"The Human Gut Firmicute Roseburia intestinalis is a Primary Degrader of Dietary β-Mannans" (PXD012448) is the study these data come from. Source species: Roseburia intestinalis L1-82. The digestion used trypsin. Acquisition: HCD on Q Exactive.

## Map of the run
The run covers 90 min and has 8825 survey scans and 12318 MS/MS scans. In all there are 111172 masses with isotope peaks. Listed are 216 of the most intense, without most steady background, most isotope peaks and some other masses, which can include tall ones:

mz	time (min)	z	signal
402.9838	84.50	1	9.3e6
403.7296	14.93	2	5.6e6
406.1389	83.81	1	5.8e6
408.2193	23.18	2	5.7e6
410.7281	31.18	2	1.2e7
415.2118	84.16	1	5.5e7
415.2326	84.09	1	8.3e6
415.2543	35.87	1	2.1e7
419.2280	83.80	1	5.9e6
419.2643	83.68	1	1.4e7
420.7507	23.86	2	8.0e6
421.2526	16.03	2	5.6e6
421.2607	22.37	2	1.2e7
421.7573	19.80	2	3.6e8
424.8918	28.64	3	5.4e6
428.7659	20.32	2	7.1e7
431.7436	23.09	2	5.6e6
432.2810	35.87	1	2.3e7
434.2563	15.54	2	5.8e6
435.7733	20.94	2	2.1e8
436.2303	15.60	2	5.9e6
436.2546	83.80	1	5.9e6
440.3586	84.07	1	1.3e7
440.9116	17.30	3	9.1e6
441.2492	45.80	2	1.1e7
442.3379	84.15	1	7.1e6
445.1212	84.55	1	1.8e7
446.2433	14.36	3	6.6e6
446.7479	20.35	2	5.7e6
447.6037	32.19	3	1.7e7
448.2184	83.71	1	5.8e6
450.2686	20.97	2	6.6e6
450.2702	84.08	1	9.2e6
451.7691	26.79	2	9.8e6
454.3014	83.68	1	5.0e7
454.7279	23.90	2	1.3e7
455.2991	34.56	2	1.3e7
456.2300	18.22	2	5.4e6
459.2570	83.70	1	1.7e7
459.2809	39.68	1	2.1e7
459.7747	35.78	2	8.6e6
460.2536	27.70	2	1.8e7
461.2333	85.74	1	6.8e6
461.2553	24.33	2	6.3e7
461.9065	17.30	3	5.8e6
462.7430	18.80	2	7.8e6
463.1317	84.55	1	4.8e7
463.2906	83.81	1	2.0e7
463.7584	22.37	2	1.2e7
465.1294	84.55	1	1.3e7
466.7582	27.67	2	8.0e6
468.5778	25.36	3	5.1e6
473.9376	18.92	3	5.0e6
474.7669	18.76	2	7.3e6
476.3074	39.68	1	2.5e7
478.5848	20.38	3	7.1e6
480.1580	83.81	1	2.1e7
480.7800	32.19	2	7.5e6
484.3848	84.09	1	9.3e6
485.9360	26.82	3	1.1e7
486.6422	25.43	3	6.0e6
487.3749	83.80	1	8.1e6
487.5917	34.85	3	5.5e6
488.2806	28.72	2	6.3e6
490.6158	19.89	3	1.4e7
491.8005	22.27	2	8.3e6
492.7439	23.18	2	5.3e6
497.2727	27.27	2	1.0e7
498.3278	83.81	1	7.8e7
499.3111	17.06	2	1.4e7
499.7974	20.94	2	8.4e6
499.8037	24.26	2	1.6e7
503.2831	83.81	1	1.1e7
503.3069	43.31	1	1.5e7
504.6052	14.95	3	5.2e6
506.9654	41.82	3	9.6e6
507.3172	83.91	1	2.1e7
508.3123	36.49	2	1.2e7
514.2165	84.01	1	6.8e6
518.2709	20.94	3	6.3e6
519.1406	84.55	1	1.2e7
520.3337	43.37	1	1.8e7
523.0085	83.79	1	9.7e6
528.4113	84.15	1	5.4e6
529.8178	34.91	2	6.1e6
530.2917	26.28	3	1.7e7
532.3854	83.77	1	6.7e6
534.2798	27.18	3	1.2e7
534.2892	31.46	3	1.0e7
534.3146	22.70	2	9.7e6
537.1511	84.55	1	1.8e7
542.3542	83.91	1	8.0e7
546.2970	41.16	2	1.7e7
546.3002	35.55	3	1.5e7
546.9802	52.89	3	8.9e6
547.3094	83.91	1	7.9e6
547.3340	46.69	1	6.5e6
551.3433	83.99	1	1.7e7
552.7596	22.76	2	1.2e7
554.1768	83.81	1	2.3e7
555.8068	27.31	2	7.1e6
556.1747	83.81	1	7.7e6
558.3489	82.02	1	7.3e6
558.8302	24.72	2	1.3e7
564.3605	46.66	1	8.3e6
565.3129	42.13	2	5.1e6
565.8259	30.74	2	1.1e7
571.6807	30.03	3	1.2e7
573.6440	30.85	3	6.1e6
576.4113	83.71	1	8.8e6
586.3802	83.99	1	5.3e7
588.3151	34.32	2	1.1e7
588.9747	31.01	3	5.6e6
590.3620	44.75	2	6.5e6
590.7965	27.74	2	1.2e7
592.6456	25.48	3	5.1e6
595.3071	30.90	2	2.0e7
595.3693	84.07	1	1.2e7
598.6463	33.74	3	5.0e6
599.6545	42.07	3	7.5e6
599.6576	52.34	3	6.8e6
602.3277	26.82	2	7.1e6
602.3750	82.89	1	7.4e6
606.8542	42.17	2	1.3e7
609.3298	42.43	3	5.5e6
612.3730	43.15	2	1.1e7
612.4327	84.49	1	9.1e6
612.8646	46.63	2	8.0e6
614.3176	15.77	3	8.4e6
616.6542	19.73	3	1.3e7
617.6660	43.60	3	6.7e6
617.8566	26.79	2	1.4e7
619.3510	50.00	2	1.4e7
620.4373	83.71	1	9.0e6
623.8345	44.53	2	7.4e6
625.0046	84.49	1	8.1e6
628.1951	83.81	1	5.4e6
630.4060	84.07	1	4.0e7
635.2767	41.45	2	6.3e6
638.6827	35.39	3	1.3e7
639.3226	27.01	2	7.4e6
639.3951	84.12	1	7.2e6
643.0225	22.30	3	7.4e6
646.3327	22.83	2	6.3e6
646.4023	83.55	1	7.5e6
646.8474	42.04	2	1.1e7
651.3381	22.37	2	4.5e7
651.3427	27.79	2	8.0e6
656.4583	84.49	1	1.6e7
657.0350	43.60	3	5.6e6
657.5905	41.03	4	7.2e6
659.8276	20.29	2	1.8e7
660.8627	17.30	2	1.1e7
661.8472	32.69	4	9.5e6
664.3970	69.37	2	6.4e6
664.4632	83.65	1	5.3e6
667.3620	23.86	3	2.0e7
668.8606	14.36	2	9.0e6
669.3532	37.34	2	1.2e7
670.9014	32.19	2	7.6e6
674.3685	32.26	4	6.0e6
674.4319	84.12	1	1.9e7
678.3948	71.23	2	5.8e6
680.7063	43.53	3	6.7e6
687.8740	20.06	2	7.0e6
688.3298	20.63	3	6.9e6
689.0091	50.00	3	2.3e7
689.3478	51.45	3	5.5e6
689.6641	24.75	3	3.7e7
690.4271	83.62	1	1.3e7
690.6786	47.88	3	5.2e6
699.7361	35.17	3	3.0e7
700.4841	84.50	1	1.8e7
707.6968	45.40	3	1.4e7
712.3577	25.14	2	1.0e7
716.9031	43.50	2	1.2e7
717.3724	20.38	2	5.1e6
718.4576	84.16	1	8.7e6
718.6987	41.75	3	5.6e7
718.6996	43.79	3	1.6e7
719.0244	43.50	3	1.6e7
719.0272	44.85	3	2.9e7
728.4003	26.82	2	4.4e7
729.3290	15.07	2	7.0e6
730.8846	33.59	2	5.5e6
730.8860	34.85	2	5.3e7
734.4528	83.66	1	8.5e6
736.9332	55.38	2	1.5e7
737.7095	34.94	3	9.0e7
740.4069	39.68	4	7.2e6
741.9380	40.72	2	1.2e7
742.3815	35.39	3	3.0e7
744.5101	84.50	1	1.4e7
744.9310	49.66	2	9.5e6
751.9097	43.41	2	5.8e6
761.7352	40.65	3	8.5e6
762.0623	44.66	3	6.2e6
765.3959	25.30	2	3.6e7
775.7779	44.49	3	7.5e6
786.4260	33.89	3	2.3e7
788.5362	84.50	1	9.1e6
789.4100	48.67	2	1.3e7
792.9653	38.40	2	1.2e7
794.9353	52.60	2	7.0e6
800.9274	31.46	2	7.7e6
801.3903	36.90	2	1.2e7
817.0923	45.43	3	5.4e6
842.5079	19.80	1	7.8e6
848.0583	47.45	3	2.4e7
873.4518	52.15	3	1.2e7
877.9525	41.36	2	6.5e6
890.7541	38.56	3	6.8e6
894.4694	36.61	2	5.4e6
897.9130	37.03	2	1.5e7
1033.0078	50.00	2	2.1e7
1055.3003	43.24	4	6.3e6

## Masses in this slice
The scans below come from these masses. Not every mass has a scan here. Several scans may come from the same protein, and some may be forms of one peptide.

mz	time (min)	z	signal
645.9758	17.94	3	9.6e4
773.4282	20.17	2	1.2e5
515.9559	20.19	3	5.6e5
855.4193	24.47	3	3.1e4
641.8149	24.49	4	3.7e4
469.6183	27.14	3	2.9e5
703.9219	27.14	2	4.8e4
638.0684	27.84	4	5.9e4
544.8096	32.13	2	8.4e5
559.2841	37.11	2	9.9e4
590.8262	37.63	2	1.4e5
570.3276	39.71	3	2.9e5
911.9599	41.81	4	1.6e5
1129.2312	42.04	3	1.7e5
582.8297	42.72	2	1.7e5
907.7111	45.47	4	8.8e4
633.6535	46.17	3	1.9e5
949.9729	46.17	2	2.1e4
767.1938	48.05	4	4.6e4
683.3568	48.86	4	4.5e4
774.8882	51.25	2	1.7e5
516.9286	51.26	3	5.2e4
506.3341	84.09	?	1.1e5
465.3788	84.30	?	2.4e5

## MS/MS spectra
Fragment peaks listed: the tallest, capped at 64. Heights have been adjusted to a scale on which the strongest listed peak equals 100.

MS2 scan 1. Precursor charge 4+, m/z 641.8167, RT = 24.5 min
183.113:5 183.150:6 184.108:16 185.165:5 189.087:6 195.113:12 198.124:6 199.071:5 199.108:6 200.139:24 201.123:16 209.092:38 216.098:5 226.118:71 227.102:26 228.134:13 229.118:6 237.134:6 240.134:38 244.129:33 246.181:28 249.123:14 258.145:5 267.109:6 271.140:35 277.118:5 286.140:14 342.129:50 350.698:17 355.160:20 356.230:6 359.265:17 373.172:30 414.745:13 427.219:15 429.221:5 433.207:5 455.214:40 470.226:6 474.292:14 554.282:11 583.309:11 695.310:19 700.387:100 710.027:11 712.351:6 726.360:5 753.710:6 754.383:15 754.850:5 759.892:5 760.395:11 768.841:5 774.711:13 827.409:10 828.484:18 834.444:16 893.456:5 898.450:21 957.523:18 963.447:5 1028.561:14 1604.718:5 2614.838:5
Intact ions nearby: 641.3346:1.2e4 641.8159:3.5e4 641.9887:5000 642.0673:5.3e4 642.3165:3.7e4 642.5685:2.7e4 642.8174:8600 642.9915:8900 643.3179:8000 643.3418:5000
Candidates, best first: {"DKEFLM[+15.9949]EHGATNFAEKPEDIVK": "99%"}
Protein: Putative phosphoglycolate phosphatase, bacterial (ROSINTL182_07321, C7GBN6)
Fragment annotation: 201.123: int DI-28 | 216.098: int TN | 226.118: b2-18 | 227.102: b2-17 | 229.118: int DI | 240.134: int KE-18 | 244.129: b2 | 246.181: y2 | 249.123: int EF-28 | 258.145: int KE | 267.109: int EH | 277.118: int EF | 342.129: int PED | 350.698: y6^2+ | 355.160: b3-18 | 359.265: y3 | 373.172: b3 | 414.745: y7^2+ | 455.214: int PEDI | 470.226: int KPED | 474.292: y4 | 554.282: int PEDIV | 695.310: b12^2+ | 700.387: y6 | 759.892: y14^2+ | 768.841: b13^2+ | 828.484: y7 | 957.523: y8 | 1028.561: y9

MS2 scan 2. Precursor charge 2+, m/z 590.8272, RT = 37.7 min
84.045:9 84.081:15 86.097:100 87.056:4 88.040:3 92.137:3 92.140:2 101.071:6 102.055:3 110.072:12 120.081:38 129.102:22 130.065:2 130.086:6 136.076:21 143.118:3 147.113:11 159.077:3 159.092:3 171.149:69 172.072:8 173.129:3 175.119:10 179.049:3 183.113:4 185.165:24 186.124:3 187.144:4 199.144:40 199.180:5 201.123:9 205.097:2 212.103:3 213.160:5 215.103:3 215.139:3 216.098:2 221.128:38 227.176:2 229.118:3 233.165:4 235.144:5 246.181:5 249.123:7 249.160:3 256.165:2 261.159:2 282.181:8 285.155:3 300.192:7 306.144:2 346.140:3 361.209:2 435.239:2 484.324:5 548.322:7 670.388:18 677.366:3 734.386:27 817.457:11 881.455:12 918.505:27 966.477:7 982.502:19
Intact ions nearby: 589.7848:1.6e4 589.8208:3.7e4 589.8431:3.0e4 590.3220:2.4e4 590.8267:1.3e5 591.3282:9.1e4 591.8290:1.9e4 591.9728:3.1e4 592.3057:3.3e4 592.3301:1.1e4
Candidates, best first: {"VVTFGEIM[+15.9949]LR": "99%"}
Protein: 2-dehydro-3-deoxygluconokinase (kdgK_1, C7G721)
Fragment annotation: 84.045: imm E-18 | 86.097: imm L/I | 102.055: imm E | 120.081: imm F | 171.149: a2 | 173.129: int VT-28 | 175.119: y1 | 183.113: int VT-18 | 199.144: b2 | 201.123: int VT | 205.097: int FG | 221.128: int TF-28 | 249.123: int TF | 282.181: b3-18 | 300.192: b3 | 306.144: int TFG | 435.239: y3 | 484.324: y4-64 | 548.322: y4 | 670.388: y6-64 | 677.366: y5 | 734.386: y6 | 817.457: y7-64 | 881.455: y7 | 918.505: y8-64 | 982.502: y8

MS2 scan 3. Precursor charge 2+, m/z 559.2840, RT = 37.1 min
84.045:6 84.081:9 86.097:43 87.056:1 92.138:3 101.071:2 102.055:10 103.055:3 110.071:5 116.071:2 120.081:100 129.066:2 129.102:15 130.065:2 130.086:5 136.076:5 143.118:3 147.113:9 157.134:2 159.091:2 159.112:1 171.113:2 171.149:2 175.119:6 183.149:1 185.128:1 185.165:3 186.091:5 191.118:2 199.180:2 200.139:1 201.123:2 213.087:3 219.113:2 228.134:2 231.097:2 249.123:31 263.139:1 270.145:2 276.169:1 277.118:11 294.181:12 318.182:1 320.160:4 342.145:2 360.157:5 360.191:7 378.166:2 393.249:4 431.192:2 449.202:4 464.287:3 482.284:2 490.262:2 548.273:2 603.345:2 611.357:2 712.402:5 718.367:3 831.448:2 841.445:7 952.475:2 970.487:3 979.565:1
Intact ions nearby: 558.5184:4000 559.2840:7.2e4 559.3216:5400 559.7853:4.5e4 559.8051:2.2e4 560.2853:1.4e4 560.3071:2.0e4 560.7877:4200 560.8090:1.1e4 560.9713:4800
Candidates, best first: {"FEETFAVFK": "99%"}
Protein: Putative phosphoglycolate phosphatase, bacterial (ROSINTL182_07321, C7GBN6)
Fragment annotation: 84.045: imm E-18 | 84.081: imm K-17 | 102.055: imm E | 120.081: imm F | 129.102: y1-18 | 130.086: y1-17 | 143.118: int AV-28 | 147.113: y1 | 171.113: int AV | 191.118: int FA-28 | 213.087: int ET-18 | 219.113: int FA | 231.097: int ET | 249.123: a2 | 276.169: y2-18 | 277.118: b2 | 294.181: y2 | 318.182: int FAV | 320.160: int TFA | 378.166: a3 | 393.249: y3 | 449.202: int ETFA | 464.287: y4 | 611.357: y5 | 712.402: y6 | 841.445: y7 | 952.475: y8-18 | 970.487: y8

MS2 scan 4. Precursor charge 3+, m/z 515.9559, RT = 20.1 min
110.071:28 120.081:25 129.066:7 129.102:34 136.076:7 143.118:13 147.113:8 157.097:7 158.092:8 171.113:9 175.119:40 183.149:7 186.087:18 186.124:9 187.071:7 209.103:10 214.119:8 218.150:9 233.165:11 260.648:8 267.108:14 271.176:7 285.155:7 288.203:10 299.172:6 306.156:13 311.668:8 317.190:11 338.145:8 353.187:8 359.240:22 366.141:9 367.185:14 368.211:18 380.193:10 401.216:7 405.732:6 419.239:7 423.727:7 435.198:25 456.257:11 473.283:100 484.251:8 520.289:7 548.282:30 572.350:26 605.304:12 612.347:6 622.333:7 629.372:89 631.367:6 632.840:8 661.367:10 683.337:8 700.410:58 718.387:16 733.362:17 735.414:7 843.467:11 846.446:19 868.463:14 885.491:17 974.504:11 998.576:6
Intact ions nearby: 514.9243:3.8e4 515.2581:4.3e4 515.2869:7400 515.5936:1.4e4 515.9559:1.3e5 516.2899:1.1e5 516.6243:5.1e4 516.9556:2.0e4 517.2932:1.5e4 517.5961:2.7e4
Candidates, best first: {"LPAHEIGQAGVNALR": "99%"}
Protein: 2-dehydro-3-deoxygluconokinase (kdgK_1, C7G721)
Fragment annotation: 110.071: imm H | 129.066: int AG | 129.102: int GV-28 | 143.118: int IG-28 | 157.097: int GV | 158.092: y1-17 | 171.113: int IG | 175.119: y1 | 183.149: a2 | 186.087: int GQ | 186.124: int VN-28 | 209.103: int AH | 214.119: int VN | 267.108: int HE | 271.176: y2-17 | 285.155: int VNA | 288.203: y2 | 299.172: int IGQ | 306.156: int PAH | 338.145: int AHE | 359.240: y3 | 380.193: int HEI | 419.239: b4 | 423.727: b8^2+ | 435.198: int PAHE | 456.257: y4-17 | 473.283: y4 | 520.289: a5 | 548.282: b5 | 572.350: y5 | 605.304: int PAHEIG | 612.347: y6-17 | 629.372: y6 | 632.840: y12^2+ | 661.367: b6 | 700.410: y7 | 718.387: b7 | 846.446: b8 | 868.463: y9-17 | 885.491: y9 | 974.504: b10 | 998.576: y10

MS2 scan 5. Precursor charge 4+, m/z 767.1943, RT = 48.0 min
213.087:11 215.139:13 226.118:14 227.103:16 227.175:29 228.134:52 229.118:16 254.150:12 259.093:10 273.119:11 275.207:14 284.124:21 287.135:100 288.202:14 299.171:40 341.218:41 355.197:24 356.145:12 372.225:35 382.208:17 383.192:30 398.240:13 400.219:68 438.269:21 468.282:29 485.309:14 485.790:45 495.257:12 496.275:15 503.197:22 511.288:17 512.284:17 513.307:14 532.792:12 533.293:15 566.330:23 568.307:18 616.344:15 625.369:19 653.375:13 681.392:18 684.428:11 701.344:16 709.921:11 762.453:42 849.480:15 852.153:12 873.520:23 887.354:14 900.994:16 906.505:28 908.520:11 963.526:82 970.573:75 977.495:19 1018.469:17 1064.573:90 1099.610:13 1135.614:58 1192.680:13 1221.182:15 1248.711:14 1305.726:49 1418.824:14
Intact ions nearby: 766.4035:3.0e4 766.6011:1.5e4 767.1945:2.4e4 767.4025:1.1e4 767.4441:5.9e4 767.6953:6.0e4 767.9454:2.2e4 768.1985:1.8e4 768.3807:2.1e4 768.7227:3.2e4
Candidates, best first: {"TANLILGQVNLKPDAVLGLATGGSPVGAYKK": "99%"}
Protein: Glucosamine-6-phosphate deaminase (nagB, C7GBK5)
Fragment annotation: 213.087: int PD | 227.175: int LI | 228.134: int NL | 254.150: int PVG | 275.207: y2 | 284.124: int PDA | 287.135: b3 | 299.171: int ANL | 341.218: int NLI | 372.225: a4 | 382.208: b4-18 | 383.192: b4-17 | 398.240: int LGQV | 400.219: b4 | 438.269: y3 | 485.309: a5 | 496.275: b5-17 | 513.307: b5 | 532.792: y11^2+ | 533.293: y11^2+ 13C | 566.330: y5 | 568.307: y12^2+ | 616.344: y13-17^2+ | 681.392: y21^3+ | 762.453: y7 | 849.480: y8 | 900.994: y19^2+ | 906.505: y9 | 963.526: y10 | 1064.573: y11 | 1135.614: y12 | 1192.680: b25-17^2+ | 1248.711: y13 | 1305.726: y14 | 1418.824: y15

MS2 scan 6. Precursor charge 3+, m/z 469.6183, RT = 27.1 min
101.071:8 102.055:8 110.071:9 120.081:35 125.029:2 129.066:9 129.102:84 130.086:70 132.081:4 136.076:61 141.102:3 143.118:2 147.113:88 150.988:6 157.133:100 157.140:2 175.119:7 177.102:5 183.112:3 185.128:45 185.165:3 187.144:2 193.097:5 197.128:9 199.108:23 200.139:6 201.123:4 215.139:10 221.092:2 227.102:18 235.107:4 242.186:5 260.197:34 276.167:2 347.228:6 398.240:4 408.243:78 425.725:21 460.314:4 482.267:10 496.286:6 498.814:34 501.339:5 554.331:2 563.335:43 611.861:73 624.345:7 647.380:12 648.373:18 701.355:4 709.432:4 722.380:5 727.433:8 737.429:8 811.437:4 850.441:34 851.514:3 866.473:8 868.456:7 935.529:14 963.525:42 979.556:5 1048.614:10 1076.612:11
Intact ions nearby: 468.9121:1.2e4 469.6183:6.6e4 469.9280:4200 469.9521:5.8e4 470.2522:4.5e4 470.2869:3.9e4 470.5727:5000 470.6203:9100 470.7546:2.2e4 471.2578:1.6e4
Candidates, best first: {"LAPELRPEAGLLK": "98%"}
Protein: 3-isopropylmalate dehydrogenase (leuB, A0AAQ2Z883)
Fragment annotation: 101.071: int AG-28 | 102.055: imm E | 129.066: int AG | 129.102: y1-18 | 130.086: y1-17 | 147.113: y1 | 157.133: a2 | 185.128: b2 | 187.144: y3^2+ | 199.108: int PE-28 | 227.102: int PE | 242.186: y2-18 | 260.197: y2 | 408.243: y11^3+ | 496.286: int PELR | 498.814: y9^2+ | 501.339: y5 | 554.331: y10-18^2+ | 563.335: y10^2+ | 611.861: y11^2+ | 647.380: y12^2+ | 722.380: int PELRPE | 727.433: y7

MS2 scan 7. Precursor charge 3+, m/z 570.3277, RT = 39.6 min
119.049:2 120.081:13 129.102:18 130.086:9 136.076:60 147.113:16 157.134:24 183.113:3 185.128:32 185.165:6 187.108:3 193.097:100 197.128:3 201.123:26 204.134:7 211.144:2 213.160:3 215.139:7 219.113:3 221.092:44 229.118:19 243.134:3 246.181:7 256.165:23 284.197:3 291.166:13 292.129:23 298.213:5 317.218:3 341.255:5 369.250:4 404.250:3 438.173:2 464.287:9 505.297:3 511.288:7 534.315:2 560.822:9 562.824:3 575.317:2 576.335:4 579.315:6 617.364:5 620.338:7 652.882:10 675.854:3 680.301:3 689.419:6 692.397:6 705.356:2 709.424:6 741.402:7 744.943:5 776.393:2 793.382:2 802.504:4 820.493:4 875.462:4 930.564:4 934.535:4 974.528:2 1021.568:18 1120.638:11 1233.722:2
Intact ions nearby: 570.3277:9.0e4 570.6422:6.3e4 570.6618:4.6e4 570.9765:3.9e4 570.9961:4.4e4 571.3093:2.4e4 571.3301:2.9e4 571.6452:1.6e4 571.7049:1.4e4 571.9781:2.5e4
Candidates, best first: {"GYALAIVSNKIDFAVK": "99%"}
Protein: Putative phosphoglycolate phosphatase, bacterial (ROSINTL182_07321, C7GBN6)
Fragment annotation: 120.081: imm F | 129.102: y1-18 | 130.086: y1-17 | 136.076: imm Y | 147.113: y1 | 157.134: int AL-28 | 185.128: int AL | 185.165: int IV-28 | 187.108: int VS | 193.097: a2 | 201.123: int ID-28 | 213.160: int IV | 219.113: int FA | 221.092: b2 | 229.118: int ID | 246.181: y2 | 256.165: int ALA | 284.197: int AIV | 292.129: b3 | 298.213: int LAI | 317.218: y3 | 369.250: int ALAI | 464.287: y4 | 511.288: y9^2+ | 560.822: y10^2+ | 579.315: y5 | 617.364: y11^2+ | 652.882: y12^2+ | 692.397: y6 | 709.424: y13^2+ | 744.943: y14^2+ | 820.493: y7 | 934.535: y8 | 1021.568: y9 | 1120.638: y10 | 1233.722: y11

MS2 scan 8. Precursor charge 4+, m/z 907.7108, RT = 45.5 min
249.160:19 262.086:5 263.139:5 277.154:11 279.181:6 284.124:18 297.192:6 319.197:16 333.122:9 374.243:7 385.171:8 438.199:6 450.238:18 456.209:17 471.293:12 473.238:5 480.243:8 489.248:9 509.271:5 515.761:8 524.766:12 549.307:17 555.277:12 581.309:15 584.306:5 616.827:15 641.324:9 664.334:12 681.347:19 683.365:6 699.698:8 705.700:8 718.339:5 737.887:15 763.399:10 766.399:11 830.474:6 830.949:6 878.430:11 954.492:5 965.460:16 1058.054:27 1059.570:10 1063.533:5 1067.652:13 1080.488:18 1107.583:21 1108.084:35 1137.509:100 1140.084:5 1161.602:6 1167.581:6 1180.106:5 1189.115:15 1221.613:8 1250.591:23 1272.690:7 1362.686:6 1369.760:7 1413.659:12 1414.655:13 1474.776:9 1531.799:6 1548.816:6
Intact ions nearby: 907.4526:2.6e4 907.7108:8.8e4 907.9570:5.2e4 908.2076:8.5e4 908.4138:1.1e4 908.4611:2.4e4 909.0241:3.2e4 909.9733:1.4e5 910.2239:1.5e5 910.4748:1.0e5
Candidates, best first: {"KPAPDMVHTALAELGKPADTAVYIGDSDVDVMTAK at M+1": "99%"}
Protein: Putative phosphoglycolate phosphatase, bacterial (ROSINTL182_07321, C7GBN6)
Fragment annotation: 249.160: int YI-28 | 263.139: int VY | 277.154: int YI | 279.181: b3-18 | 284.124: int APD | 297.192: b3 | 319.197: y3 | 385.171: int PADT | 450.238: y4 | 456.209: int PADTA | 480.243: b9-18^2+ | 489.248: b9^2+ | 509.271: b5 | 515.761: b10-18^2+ | 524.766: b10^2+ | 549.307: y5 | 555.277: int PADTAV | 581.309: b11^2+ | 616.827: b12^2+ | 664.334: y6 | 681.347: b13^2+ | 705.700: b21^3+ | 737.887: b14^2+ | 763.399: y7 | 766.399: b15^2+ | 878.430: y8 | 965.460: y9 | 1058.054: b21^2+ | 1080.488: y10 | 1107.583: b22^2+ | 1108.084: b22^2+ 13C | 1137.509: y11 | 1161.602: b11 | 1180.106: b23-18^2+ | 1189.115: b23^2+ | 1250.591: y12 | 1413.659: y13 | 1414.655: y13 13C | 1474.776: b14 | 1531.799: b15

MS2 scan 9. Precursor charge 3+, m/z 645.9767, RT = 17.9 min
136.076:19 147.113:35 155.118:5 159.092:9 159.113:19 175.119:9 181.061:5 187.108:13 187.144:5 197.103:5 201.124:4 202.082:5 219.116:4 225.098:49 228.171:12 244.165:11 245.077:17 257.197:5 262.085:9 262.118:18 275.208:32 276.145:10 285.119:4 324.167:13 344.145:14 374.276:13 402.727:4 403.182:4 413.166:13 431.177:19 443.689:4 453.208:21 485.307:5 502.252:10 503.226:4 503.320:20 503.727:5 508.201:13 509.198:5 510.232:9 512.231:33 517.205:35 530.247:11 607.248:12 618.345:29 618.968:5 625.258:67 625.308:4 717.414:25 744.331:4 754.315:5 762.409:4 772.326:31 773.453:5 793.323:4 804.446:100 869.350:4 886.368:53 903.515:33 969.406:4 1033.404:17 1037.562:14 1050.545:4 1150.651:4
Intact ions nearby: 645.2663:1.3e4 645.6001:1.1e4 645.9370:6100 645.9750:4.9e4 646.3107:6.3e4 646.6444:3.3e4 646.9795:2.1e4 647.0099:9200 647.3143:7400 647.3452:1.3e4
Candidates, best first: {"HSVEGDFNM[+15.9949]VSVDEVKK": "99%"}
Protein: 2-dehydro-3-deoxygluconokinase (kdgK_1, C7G721)
Fragment annotation: 147.113: y1 | 159.113: int SV-28 | 187.108: int SV | 197.103: a2 | 225.098: b2 | 228.171: int VK | 245.077: int DE | 257.197: y2-18 | 262.085: int NM[+15.9949] | 262.118: int FN | 275.208: y2 | 324.167: b3 | 344.145: int VDE | 374.276: y3 | 402.727: y7^2+ | 431.177: int SVDE | 443.689: b8^2+ | 453.208: b4 | 485.307: y4-18 | 503.320: y4 | 508.201: b9-18^2+ | 510.232: b5 | 517.205: b9^2+ | 607.248: b6-18 | 618.345: y5 | 625.258: b6 | 717.414: y6 | 744.331: a7 | 754.315: b7-18 | 772.326: b7 | 804.446: y7 | 869.350: b8-17 | 886.368: b8 | 903.515: y8 | 969.406: b9-64 | 1033.404: b9 | 1050.545: y9

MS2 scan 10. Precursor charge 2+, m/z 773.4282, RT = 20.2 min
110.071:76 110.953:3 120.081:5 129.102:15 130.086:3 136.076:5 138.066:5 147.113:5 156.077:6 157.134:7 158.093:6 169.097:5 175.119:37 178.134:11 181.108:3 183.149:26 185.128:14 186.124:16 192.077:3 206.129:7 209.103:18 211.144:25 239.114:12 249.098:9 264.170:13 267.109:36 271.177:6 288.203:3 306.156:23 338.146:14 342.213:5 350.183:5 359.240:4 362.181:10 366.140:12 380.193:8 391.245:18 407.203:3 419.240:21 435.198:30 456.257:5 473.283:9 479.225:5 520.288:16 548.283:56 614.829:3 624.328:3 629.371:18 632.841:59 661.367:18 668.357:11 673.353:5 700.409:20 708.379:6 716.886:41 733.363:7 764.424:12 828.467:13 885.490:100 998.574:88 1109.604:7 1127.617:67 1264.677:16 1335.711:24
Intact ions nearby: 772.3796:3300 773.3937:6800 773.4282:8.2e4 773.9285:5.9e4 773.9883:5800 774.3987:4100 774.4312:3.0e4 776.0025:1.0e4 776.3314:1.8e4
The same neutral mass as scan 4, at another charge and at about the same time. Shared peaks include that scan's y2, y3, y4, y6, y7, y9, y10 and y12^2+.
Candidates, best first: {"LPAHEIGQAGVNALR": "99%"}
Protein: 2-dehydro-3-deoxygluconokinase (kdgK_1, C7G721)
Fragment annotation: 110.071: imm H | 157.134: int AL-28 | 158.093: y1-17 | 169.097: int PA | 175.119: y1 | 181.108: int AH-28 | 183.149: a2 | 185.128: int AL | 209.103: int AH | 211.144: b2 | 239.114: int HE-28 | 249.098: int HE-18 | 264.170: b3-18 | 267.109: int HE | 271.177: y2-17 | 288.203: y2 | 306.156: int PAH | 338.146: int AHE | 342.213: y3-17 | 359.240: y3 | 362.181: int HEI-18 | 380.193: int HEI | 391.245: a4 | 419.240: b4 | 435.198: int PAHE | 456.257: y4-17 | 473.283: y4 | 520.288: a5 | 548.283: b5 | 624.328: y12-17^2+ | 629.371: y6 | 632.841: y12^2+ | 661.367: b6 | 668.357: y13^2+ | 700.409: y7 | 708.379: y14-17^2+ | 716.886: y14^2+ | 764.424: p-18^2+ | 828.467: y8 | 885.490: y9 | 998.574: y10 | 1109.604: y11-18 | 1127.617: y11 | 1264.677: y12 | 1335.711: y13

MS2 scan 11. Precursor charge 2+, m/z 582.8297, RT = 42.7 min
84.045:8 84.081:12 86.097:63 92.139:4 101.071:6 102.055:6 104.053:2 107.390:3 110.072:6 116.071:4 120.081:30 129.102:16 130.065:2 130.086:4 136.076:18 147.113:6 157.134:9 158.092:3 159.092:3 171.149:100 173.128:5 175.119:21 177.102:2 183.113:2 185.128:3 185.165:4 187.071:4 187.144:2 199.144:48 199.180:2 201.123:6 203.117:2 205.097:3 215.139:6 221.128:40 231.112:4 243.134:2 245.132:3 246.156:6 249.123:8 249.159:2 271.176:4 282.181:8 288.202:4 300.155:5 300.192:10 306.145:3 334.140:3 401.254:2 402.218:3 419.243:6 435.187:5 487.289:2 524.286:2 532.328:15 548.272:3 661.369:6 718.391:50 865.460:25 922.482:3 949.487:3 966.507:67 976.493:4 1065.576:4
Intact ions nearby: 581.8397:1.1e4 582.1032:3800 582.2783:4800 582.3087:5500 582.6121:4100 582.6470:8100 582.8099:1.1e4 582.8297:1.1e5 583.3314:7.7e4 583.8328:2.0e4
Against scan 2, this peptide measures about 15.99 Da lighter. Recurring here: scan 2's b2, b3 and y1. Shifted by that mass: that scan's y3 to 419.243, y4 to 532.328, y5 to 661.369, y6 to 718.391, y7 to 865.460.
Candidates, best first: {"VVTFGEIMLR": "99%"}
Protein: 2-dehydro-3-deoxygluconokinase (kdgK_1, C7G721)
Fragment annotation: 84.045: imm E-18 | 86.097: imm L/I | 102.055: imm E | 104.053: imm M | 120.081: imm F | 158.092: y1-17 | 171.149: a2 | 173.128: int VT-28 | 175.119: y1 | 177.102: int FG-28 | 183.113: int VT-18 | 187.071: int GE | 199.144: b2 | 201.123: int VT | 205.097: int FG | 215.139: int EI-28 | 221.128: int TF-28 | 231.112: int TF-18 | 243.134: int EI | 245.132: int IM | 249.123: int TF | 271.176: y2-17 | 282.181: b3-18 | 288.202: y2 | 300.155: int GEI | 300.192: b3 | 306.145: int TFG | 334.140: int FGE | 402.218: y3-17 | 419.243: y3 | 435.187: int TFGE | 524.286: y9-18^2+ | 532.328: y4 | 661.369: y5 | 718.391: y6 | 865.460: y7 | 949.487: y8-17 | 966.507: y8 | 1065.576: y9

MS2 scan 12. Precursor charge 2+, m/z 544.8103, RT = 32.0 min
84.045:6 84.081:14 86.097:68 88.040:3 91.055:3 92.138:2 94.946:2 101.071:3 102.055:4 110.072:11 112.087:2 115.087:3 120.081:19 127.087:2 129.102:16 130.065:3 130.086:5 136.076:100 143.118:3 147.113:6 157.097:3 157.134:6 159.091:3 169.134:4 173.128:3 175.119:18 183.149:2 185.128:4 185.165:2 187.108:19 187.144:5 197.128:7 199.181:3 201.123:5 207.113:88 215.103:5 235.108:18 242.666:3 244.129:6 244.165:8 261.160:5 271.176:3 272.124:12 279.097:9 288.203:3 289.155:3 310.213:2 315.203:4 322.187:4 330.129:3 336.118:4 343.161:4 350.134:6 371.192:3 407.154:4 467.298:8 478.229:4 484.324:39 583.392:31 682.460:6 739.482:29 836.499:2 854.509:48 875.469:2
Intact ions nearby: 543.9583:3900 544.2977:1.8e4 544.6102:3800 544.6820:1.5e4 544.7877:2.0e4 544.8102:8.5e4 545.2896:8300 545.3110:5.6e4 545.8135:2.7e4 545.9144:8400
Candidates, best first: {"AYDGVVPVLR": "99%"}
Protein: Putative phosphoglycolate phosphatase, bacterial (ROSINTL182_07321, C7GBN6)
Fragment annotation: 86.097: imm L/I | 88.040: imm D | 112.087: imm R-17 | 129.102: int GV-28 | 136.076: imm Y | 157.097: int GV | 169.134: int VP-28 | 175.119: y1 | 197.128: int VP | 207.113: a2 | 235.108: b2 | 271.176: y2-17 | 272.124: int DGV | 279.097: int YD | 288.203: y2 | 310.213: int PVL | 336.118: int YDG | 350.134: b3 | 371.192: int DGVV | 407.154: b4 | 467.298: y4-17 | 484.324: y4 | 583.392: y5 | 682.460: y6 | 739.482: y7 | 836.499: y8-18 | 854.509: y8

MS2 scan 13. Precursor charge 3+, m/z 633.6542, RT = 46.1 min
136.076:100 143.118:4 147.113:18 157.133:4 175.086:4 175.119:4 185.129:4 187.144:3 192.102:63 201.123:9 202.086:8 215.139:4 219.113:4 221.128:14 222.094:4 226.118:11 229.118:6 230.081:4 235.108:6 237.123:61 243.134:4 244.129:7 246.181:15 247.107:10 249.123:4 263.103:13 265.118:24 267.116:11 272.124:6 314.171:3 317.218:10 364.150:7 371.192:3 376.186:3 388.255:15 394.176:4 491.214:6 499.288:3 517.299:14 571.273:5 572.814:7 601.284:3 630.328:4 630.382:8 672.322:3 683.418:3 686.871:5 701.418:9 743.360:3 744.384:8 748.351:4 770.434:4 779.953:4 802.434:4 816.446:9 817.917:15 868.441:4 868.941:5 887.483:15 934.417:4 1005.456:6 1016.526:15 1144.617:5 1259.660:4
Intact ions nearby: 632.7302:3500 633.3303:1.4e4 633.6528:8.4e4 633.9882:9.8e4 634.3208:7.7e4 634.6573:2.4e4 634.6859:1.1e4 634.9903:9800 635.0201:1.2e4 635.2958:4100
Candidates, best first: {"YTFDLDKEADAIEAAVK": "99%"}
Protein: 3-isopropylmalate dehydrogenase (leuB, A0AAQ2Z883)
Fragment annotation: 136.076: imm Y | 147.113: y1 | 157.133: int AI-28 | 185.129: int AI | 201.123: int DL-28 | 215.139: int IE-28 | 221.128: int TF-28 | 229.118: int DL | 235.108: int FD-28 | 237.123: a2 | 243.134: int IE | 244.129: int DK | 246.181: y2 | 247.107: b2-18 | 249.123: int TF | 263.103: int FD | 265.118: b2 | 272.124: int EAA | 314.171: int AIE | 317.218: y3 | 364.150: int TFD | 371.192: int ADAI | 376.186: int FDL | 388.255: y4 | 394.176: b3-18 | 491.214: int FDLD | 499.288: y5-18 | 517.299: y5 | 572.814: y11^2+ | 630.328: y12^2+ | 630.382: y6 | 686.871: y13^2+ | 701.418: y7 | 744.384: y14^2+ | 816.446: y8 | 817.917: y15^2+ | 868.441: y16^2+ | 868.941: y16^2+ 13C | 887.483: y9 | 1016.526: y10 | 1144.617: y11

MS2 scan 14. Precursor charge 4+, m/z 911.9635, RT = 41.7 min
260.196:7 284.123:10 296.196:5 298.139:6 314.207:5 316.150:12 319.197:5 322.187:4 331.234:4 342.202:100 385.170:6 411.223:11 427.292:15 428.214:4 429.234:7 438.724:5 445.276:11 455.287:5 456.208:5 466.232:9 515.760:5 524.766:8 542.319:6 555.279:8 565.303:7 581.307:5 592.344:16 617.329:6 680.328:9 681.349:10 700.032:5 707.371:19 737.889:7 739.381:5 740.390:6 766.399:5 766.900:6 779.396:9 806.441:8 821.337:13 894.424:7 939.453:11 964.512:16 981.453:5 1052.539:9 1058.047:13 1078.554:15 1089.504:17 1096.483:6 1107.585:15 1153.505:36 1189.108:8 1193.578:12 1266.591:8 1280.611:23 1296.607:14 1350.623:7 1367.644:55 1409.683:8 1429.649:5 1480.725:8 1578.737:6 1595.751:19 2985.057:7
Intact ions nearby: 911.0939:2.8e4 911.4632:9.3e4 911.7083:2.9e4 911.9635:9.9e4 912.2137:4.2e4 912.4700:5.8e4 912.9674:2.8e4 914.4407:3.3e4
Candidates, best first: {"KPAPDMVHTALAELGKPADTAVYIGDSDVDVM[+15.9949]TAK at M+2": "99%"}
Protein: Putative phosphoglycolate phosphatase, bacterial (ROSINTL182_07321, C7GBN6)
Fragment annotation: 284.123: int APD | 319.197: y3 | 385.170: int PADT | 438.724: b8^2+ | 456.208: int PADTA | 466.232: y4 | 515.760: b10-18^2+ | 524.766: b10^2+ | 555.279: int PADTAV | 565.303: y5 | 581.307: b11^2+ | 680.328: y6 | 681.349: b13^2+ | 737.889: b14^2+ | 739.381: b7 | 740.390: b7 13C | 766.399: b15^2+ | 766.900: b15^2+ 13C | 779.396: y7 | 894.424: y8 | 981.453: y9 | 1058.047: b21^2+ | 1089.504: y11-64 | 1096.483: y10 | 1107.585: b22^2+ | 1153.505: y11 | 1189.108: b23^2+ | 1266.591: y12 | 1429.649: y13

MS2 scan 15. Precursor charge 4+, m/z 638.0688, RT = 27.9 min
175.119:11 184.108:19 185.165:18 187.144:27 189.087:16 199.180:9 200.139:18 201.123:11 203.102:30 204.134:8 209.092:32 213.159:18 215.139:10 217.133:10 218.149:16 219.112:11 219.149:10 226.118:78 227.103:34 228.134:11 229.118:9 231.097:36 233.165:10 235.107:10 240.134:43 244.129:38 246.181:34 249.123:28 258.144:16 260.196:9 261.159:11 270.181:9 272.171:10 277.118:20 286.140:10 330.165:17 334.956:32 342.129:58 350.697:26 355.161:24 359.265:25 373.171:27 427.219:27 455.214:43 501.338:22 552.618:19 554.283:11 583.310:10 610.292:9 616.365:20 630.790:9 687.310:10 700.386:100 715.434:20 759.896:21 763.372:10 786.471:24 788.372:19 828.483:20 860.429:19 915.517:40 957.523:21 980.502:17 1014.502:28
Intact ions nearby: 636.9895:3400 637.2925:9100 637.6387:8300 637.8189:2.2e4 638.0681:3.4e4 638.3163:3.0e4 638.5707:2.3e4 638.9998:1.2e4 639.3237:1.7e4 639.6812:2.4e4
Candidates, best first: {"DKEFLMEHGATNFAEKPEDIVK at M+1": "90%"}
Protein: Putative phosphoglycolate phosphatase, bacterial (ROSINTL182_07321, C7GBN6)
Fragment annotation: 226.118: b2-18 | 227.103: b2-17 | 244.129: b2 | 246.181: y2 | 342.129: int PED | 350.697: y6^2+ | 355.161: b3-18 | 359.265: y3 | 373.171: b3 | 455.214: int PEDI | 552.618: y15^3+ | 554.283: int PEDIV | 687.310: b12^2+ | 700.386: y6 | 759.896: y14^2+ | 828.483: y7 | 957.523: y8

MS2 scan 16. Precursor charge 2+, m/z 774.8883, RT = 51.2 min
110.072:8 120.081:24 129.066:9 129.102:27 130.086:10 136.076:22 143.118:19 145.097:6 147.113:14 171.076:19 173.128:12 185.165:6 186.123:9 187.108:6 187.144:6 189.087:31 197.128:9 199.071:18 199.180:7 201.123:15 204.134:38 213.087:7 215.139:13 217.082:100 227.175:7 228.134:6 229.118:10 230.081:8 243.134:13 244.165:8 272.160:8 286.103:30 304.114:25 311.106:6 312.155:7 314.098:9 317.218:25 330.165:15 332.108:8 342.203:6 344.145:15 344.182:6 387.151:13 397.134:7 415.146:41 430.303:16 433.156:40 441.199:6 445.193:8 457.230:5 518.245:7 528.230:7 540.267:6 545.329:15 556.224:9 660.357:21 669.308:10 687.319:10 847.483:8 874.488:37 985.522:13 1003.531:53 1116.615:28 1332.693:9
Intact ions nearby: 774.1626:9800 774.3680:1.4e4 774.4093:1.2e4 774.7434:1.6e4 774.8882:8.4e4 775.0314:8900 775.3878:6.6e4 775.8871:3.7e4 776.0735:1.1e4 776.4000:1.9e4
Candidates, best first: {"TDSEIETLDDLLGK": "99%"}
Protein: TRAP transporter solute receptor, TAXI family (RIL182_00688, A0AAQ2U9E3)
Fragment annotation: 129.102: y1-18 | 130.086: y1-17 | 147.113: y1 | 186.123: y2-18 | 187.108: y2-17 | 187.144: int TL-28 | 189.087: a2 | 197.128: int TL-18 | 199.071: b2-18 | 199.180: int LL-28 | 201.123: int LD-28 | 204.134: y2 | 215.139: int TL | 217.082: b2 | 227.175: int LL | 229.118: int LD | 243.134: int EI | 286.103: b3-18 | 304.114: b3 | 312.155: int SEI-18 | 314.098: int DSE-18 | 317.218: y3 | 330.165: int SEI | 332.108: int DSE | 342.203: int DLL | 344.145: int LDD | 344.182: int IET | 415.146: b4-18 | 430.303: y4 | 433.156: b4 | 445.193: int DSEI | 457.230: int LDDL | 528.230: b5-18 | 545.329: y5 | 660.357: y6 | 874.488: y8 | 985.522: y9-18 | 1003.531: y9 | 1116.615: y10 | 1332.693: y12

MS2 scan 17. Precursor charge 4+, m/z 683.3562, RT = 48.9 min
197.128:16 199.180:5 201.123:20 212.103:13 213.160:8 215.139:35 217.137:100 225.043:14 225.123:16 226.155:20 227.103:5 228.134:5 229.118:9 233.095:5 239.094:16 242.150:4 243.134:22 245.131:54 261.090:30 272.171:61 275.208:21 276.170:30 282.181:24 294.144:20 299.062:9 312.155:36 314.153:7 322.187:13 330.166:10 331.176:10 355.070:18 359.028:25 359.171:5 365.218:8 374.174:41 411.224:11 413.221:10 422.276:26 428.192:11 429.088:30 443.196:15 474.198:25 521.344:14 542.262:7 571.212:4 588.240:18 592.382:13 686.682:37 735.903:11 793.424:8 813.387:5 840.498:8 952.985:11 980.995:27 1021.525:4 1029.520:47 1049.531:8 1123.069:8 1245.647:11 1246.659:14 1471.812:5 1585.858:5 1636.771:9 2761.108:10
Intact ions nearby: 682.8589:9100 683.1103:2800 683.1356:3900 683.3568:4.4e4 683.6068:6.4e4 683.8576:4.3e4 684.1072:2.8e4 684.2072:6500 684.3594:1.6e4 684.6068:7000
Candidates, best first: {"LMELSVPGGFDNPKFEETFAVFKK": "90%"}
Protein: Putative phosphoglycolate phosphatase, bacterial (ROSINTL182_07321, C7GBN6)
Fragment annotation: 212.103: int PGG | 217.137: a2 | 245.131: b2 | 275.208: y2 | 312.155: int ELS-18 | 330.166: int ELS | 359.171: int PGGF | 374.174: b3 | 422.276: y3 | 474.198: int FDNP | 521.344: y4 | 588.240: int PGGFDN | 592.382: y5 | 686.682: y18^3+ | 735.903: y12^2+ | 840.498: y7 | 980.995: y17^2+ | 1029.520: y18^2+ | 1245.647: y10 | 1246.659: y10 13C

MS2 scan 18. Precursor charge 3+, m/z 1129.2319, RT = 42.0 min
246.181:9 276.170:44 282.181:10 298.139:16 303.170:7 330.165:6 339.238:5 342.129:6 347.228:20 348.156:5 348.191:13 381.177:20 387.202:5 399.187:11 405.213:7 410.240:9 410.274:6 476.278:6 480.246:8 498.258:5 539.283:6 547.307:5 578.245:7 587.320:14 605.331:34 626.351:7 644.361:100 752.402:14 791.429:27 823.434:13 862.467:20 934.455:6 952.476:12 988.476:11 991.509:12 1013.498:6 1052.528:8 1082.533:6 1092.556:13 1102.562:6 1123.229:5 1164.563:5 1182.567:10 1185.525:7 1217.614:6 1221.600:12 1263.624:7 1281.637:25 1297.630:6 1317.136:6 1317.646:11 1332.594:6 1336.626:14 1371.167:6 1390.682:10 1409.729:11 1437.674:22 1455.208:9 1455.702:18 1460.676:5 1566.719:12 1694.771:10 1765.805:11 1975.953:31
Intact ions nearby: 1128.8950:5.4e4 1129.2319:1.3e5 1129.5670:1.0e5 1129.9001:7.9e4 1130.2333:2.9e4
Candidates, best first: unassigned

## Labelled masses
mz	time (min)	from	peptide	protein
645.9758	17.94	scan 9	HSVEGDFNM[+15.9949]VSVDEVKK	2-dehydro-3-deoxygluconokinase (C7G721)
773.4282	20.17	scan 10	LPAHEIGQAGVNALR	2-dehydro-3-deoxygluconokinase (C7G721)
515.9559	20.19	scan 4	LPAHEIGQAGVNALR	2-dehydro-3-deoxygluconokinase (C7G721)
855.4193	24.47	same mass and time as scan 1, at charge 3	DKEFLM[+15.9949]EHGATNFAEKPEDIVK	Putative phosphoglycolate phosphatase, bacterial (C7GBN6)
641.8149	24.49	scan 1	DKEFLM[+15.9949]EHGATNFAEKPEDIVK	Putative phosphoglycolate phosphatase, bacterial (C7GBN6)
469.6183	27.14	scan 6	LAPELRPEAGLLK	leuB
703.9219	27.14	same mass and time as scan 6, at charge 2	LAPELRPEAGLLK	leuB
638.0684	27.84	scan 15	DKEFLMEHGATNFAEKPEDIVK at M+1	Putative phosphoglycolate phosphatase, bacterial (C7GBN6)
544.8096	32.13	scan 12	AYDGVVPVLR	Putative phosphoglycolate phosphatase, bacterial (C7GBN6)
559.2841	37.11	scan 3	FEETFAVFK	Putative phosphoglycolate phosphatase, bacterial (C7GBN6)
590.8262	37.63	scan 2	VVTFGEIM[+15.9949]LR	2-dehydro-3-deoxygluconokinase (C7G721)
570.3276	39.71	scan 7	GYALAIVSNKIDFAVK	Putative phosphoglycolate phosphatase, bacterial (C7GBN6)
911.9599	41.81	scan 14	KPAPDMVHTALAELGKPADTAVYIGDSDVDVM[+15.9949]TAK at M+2	Putative phosphoglycolate phosphatase, bacterial (C7GBN6)
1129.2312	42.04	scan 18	no label	-
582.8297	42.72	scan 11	VVTFGEIMLR	2-dehydro-3-deoxygluconokinase (C7G721)
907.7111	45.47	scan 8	KPAPDMVHTALAELGKPADTAVYIGDSDVDVMTAK at M+1	Putative phosphoglycolate phosphatase, bacterial (C7GBN6)
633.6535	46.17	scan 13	YTFDLDKEADAIEAAVK	leuB
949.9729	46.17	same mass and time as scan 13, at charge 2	YTFDLDKEADAIEAAVK	leuB
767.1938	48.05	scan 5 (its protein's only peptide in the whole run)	TANLILGQVNLKPDAVLGLATGGSPVGAYKK	nagB (rests on one peptide)
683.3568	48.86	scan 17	LMELSVPGGFDNPKFEETFAVFKK	Putative phosphoglycolate phosphatase, bacterial (C7GBN6)
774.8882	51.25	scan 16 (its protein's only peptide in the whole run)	TDSEIETLDDLLGK	TRAP transporter solute receptor, TAXI family (A0AAQ2U9E3) (rests on one peptide)
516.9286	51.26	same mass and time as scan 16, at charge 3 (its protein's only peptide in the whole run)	TDSEIETLDDLLGK	TRAP transporter solute receptor, TAXI family (A0AAQ2U9E3) (rests on one peptide)
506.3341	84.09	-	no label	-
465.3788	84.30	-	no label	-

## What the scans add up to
- Scans 1, 3, 7, 8, 12, 14, 15 and 17: 6 peptides of Putative phosphoglycolate phosphatase, bacterial (ROSINTL182_07321, C7GBN6). These scans cover residues 69-92, 104-113, 119-134, 158-192 and 207-228 of its 232 residues.
- Scans 2, 4, 9, 10 and 11: 3 peptides of 2-dehydro-3-deoxygluconokinase (kdgK_1, C7G721). These scans cover residues 5-14, 57-71 and 313-329 of its 341 residues.
- Scans 6 and 13: 2 peptides of 3-isopropylmalate dehydrogenase (leuB, A0AAQ2Z883). These scans cover residues 86-98 and 311-327 of its 366 residues.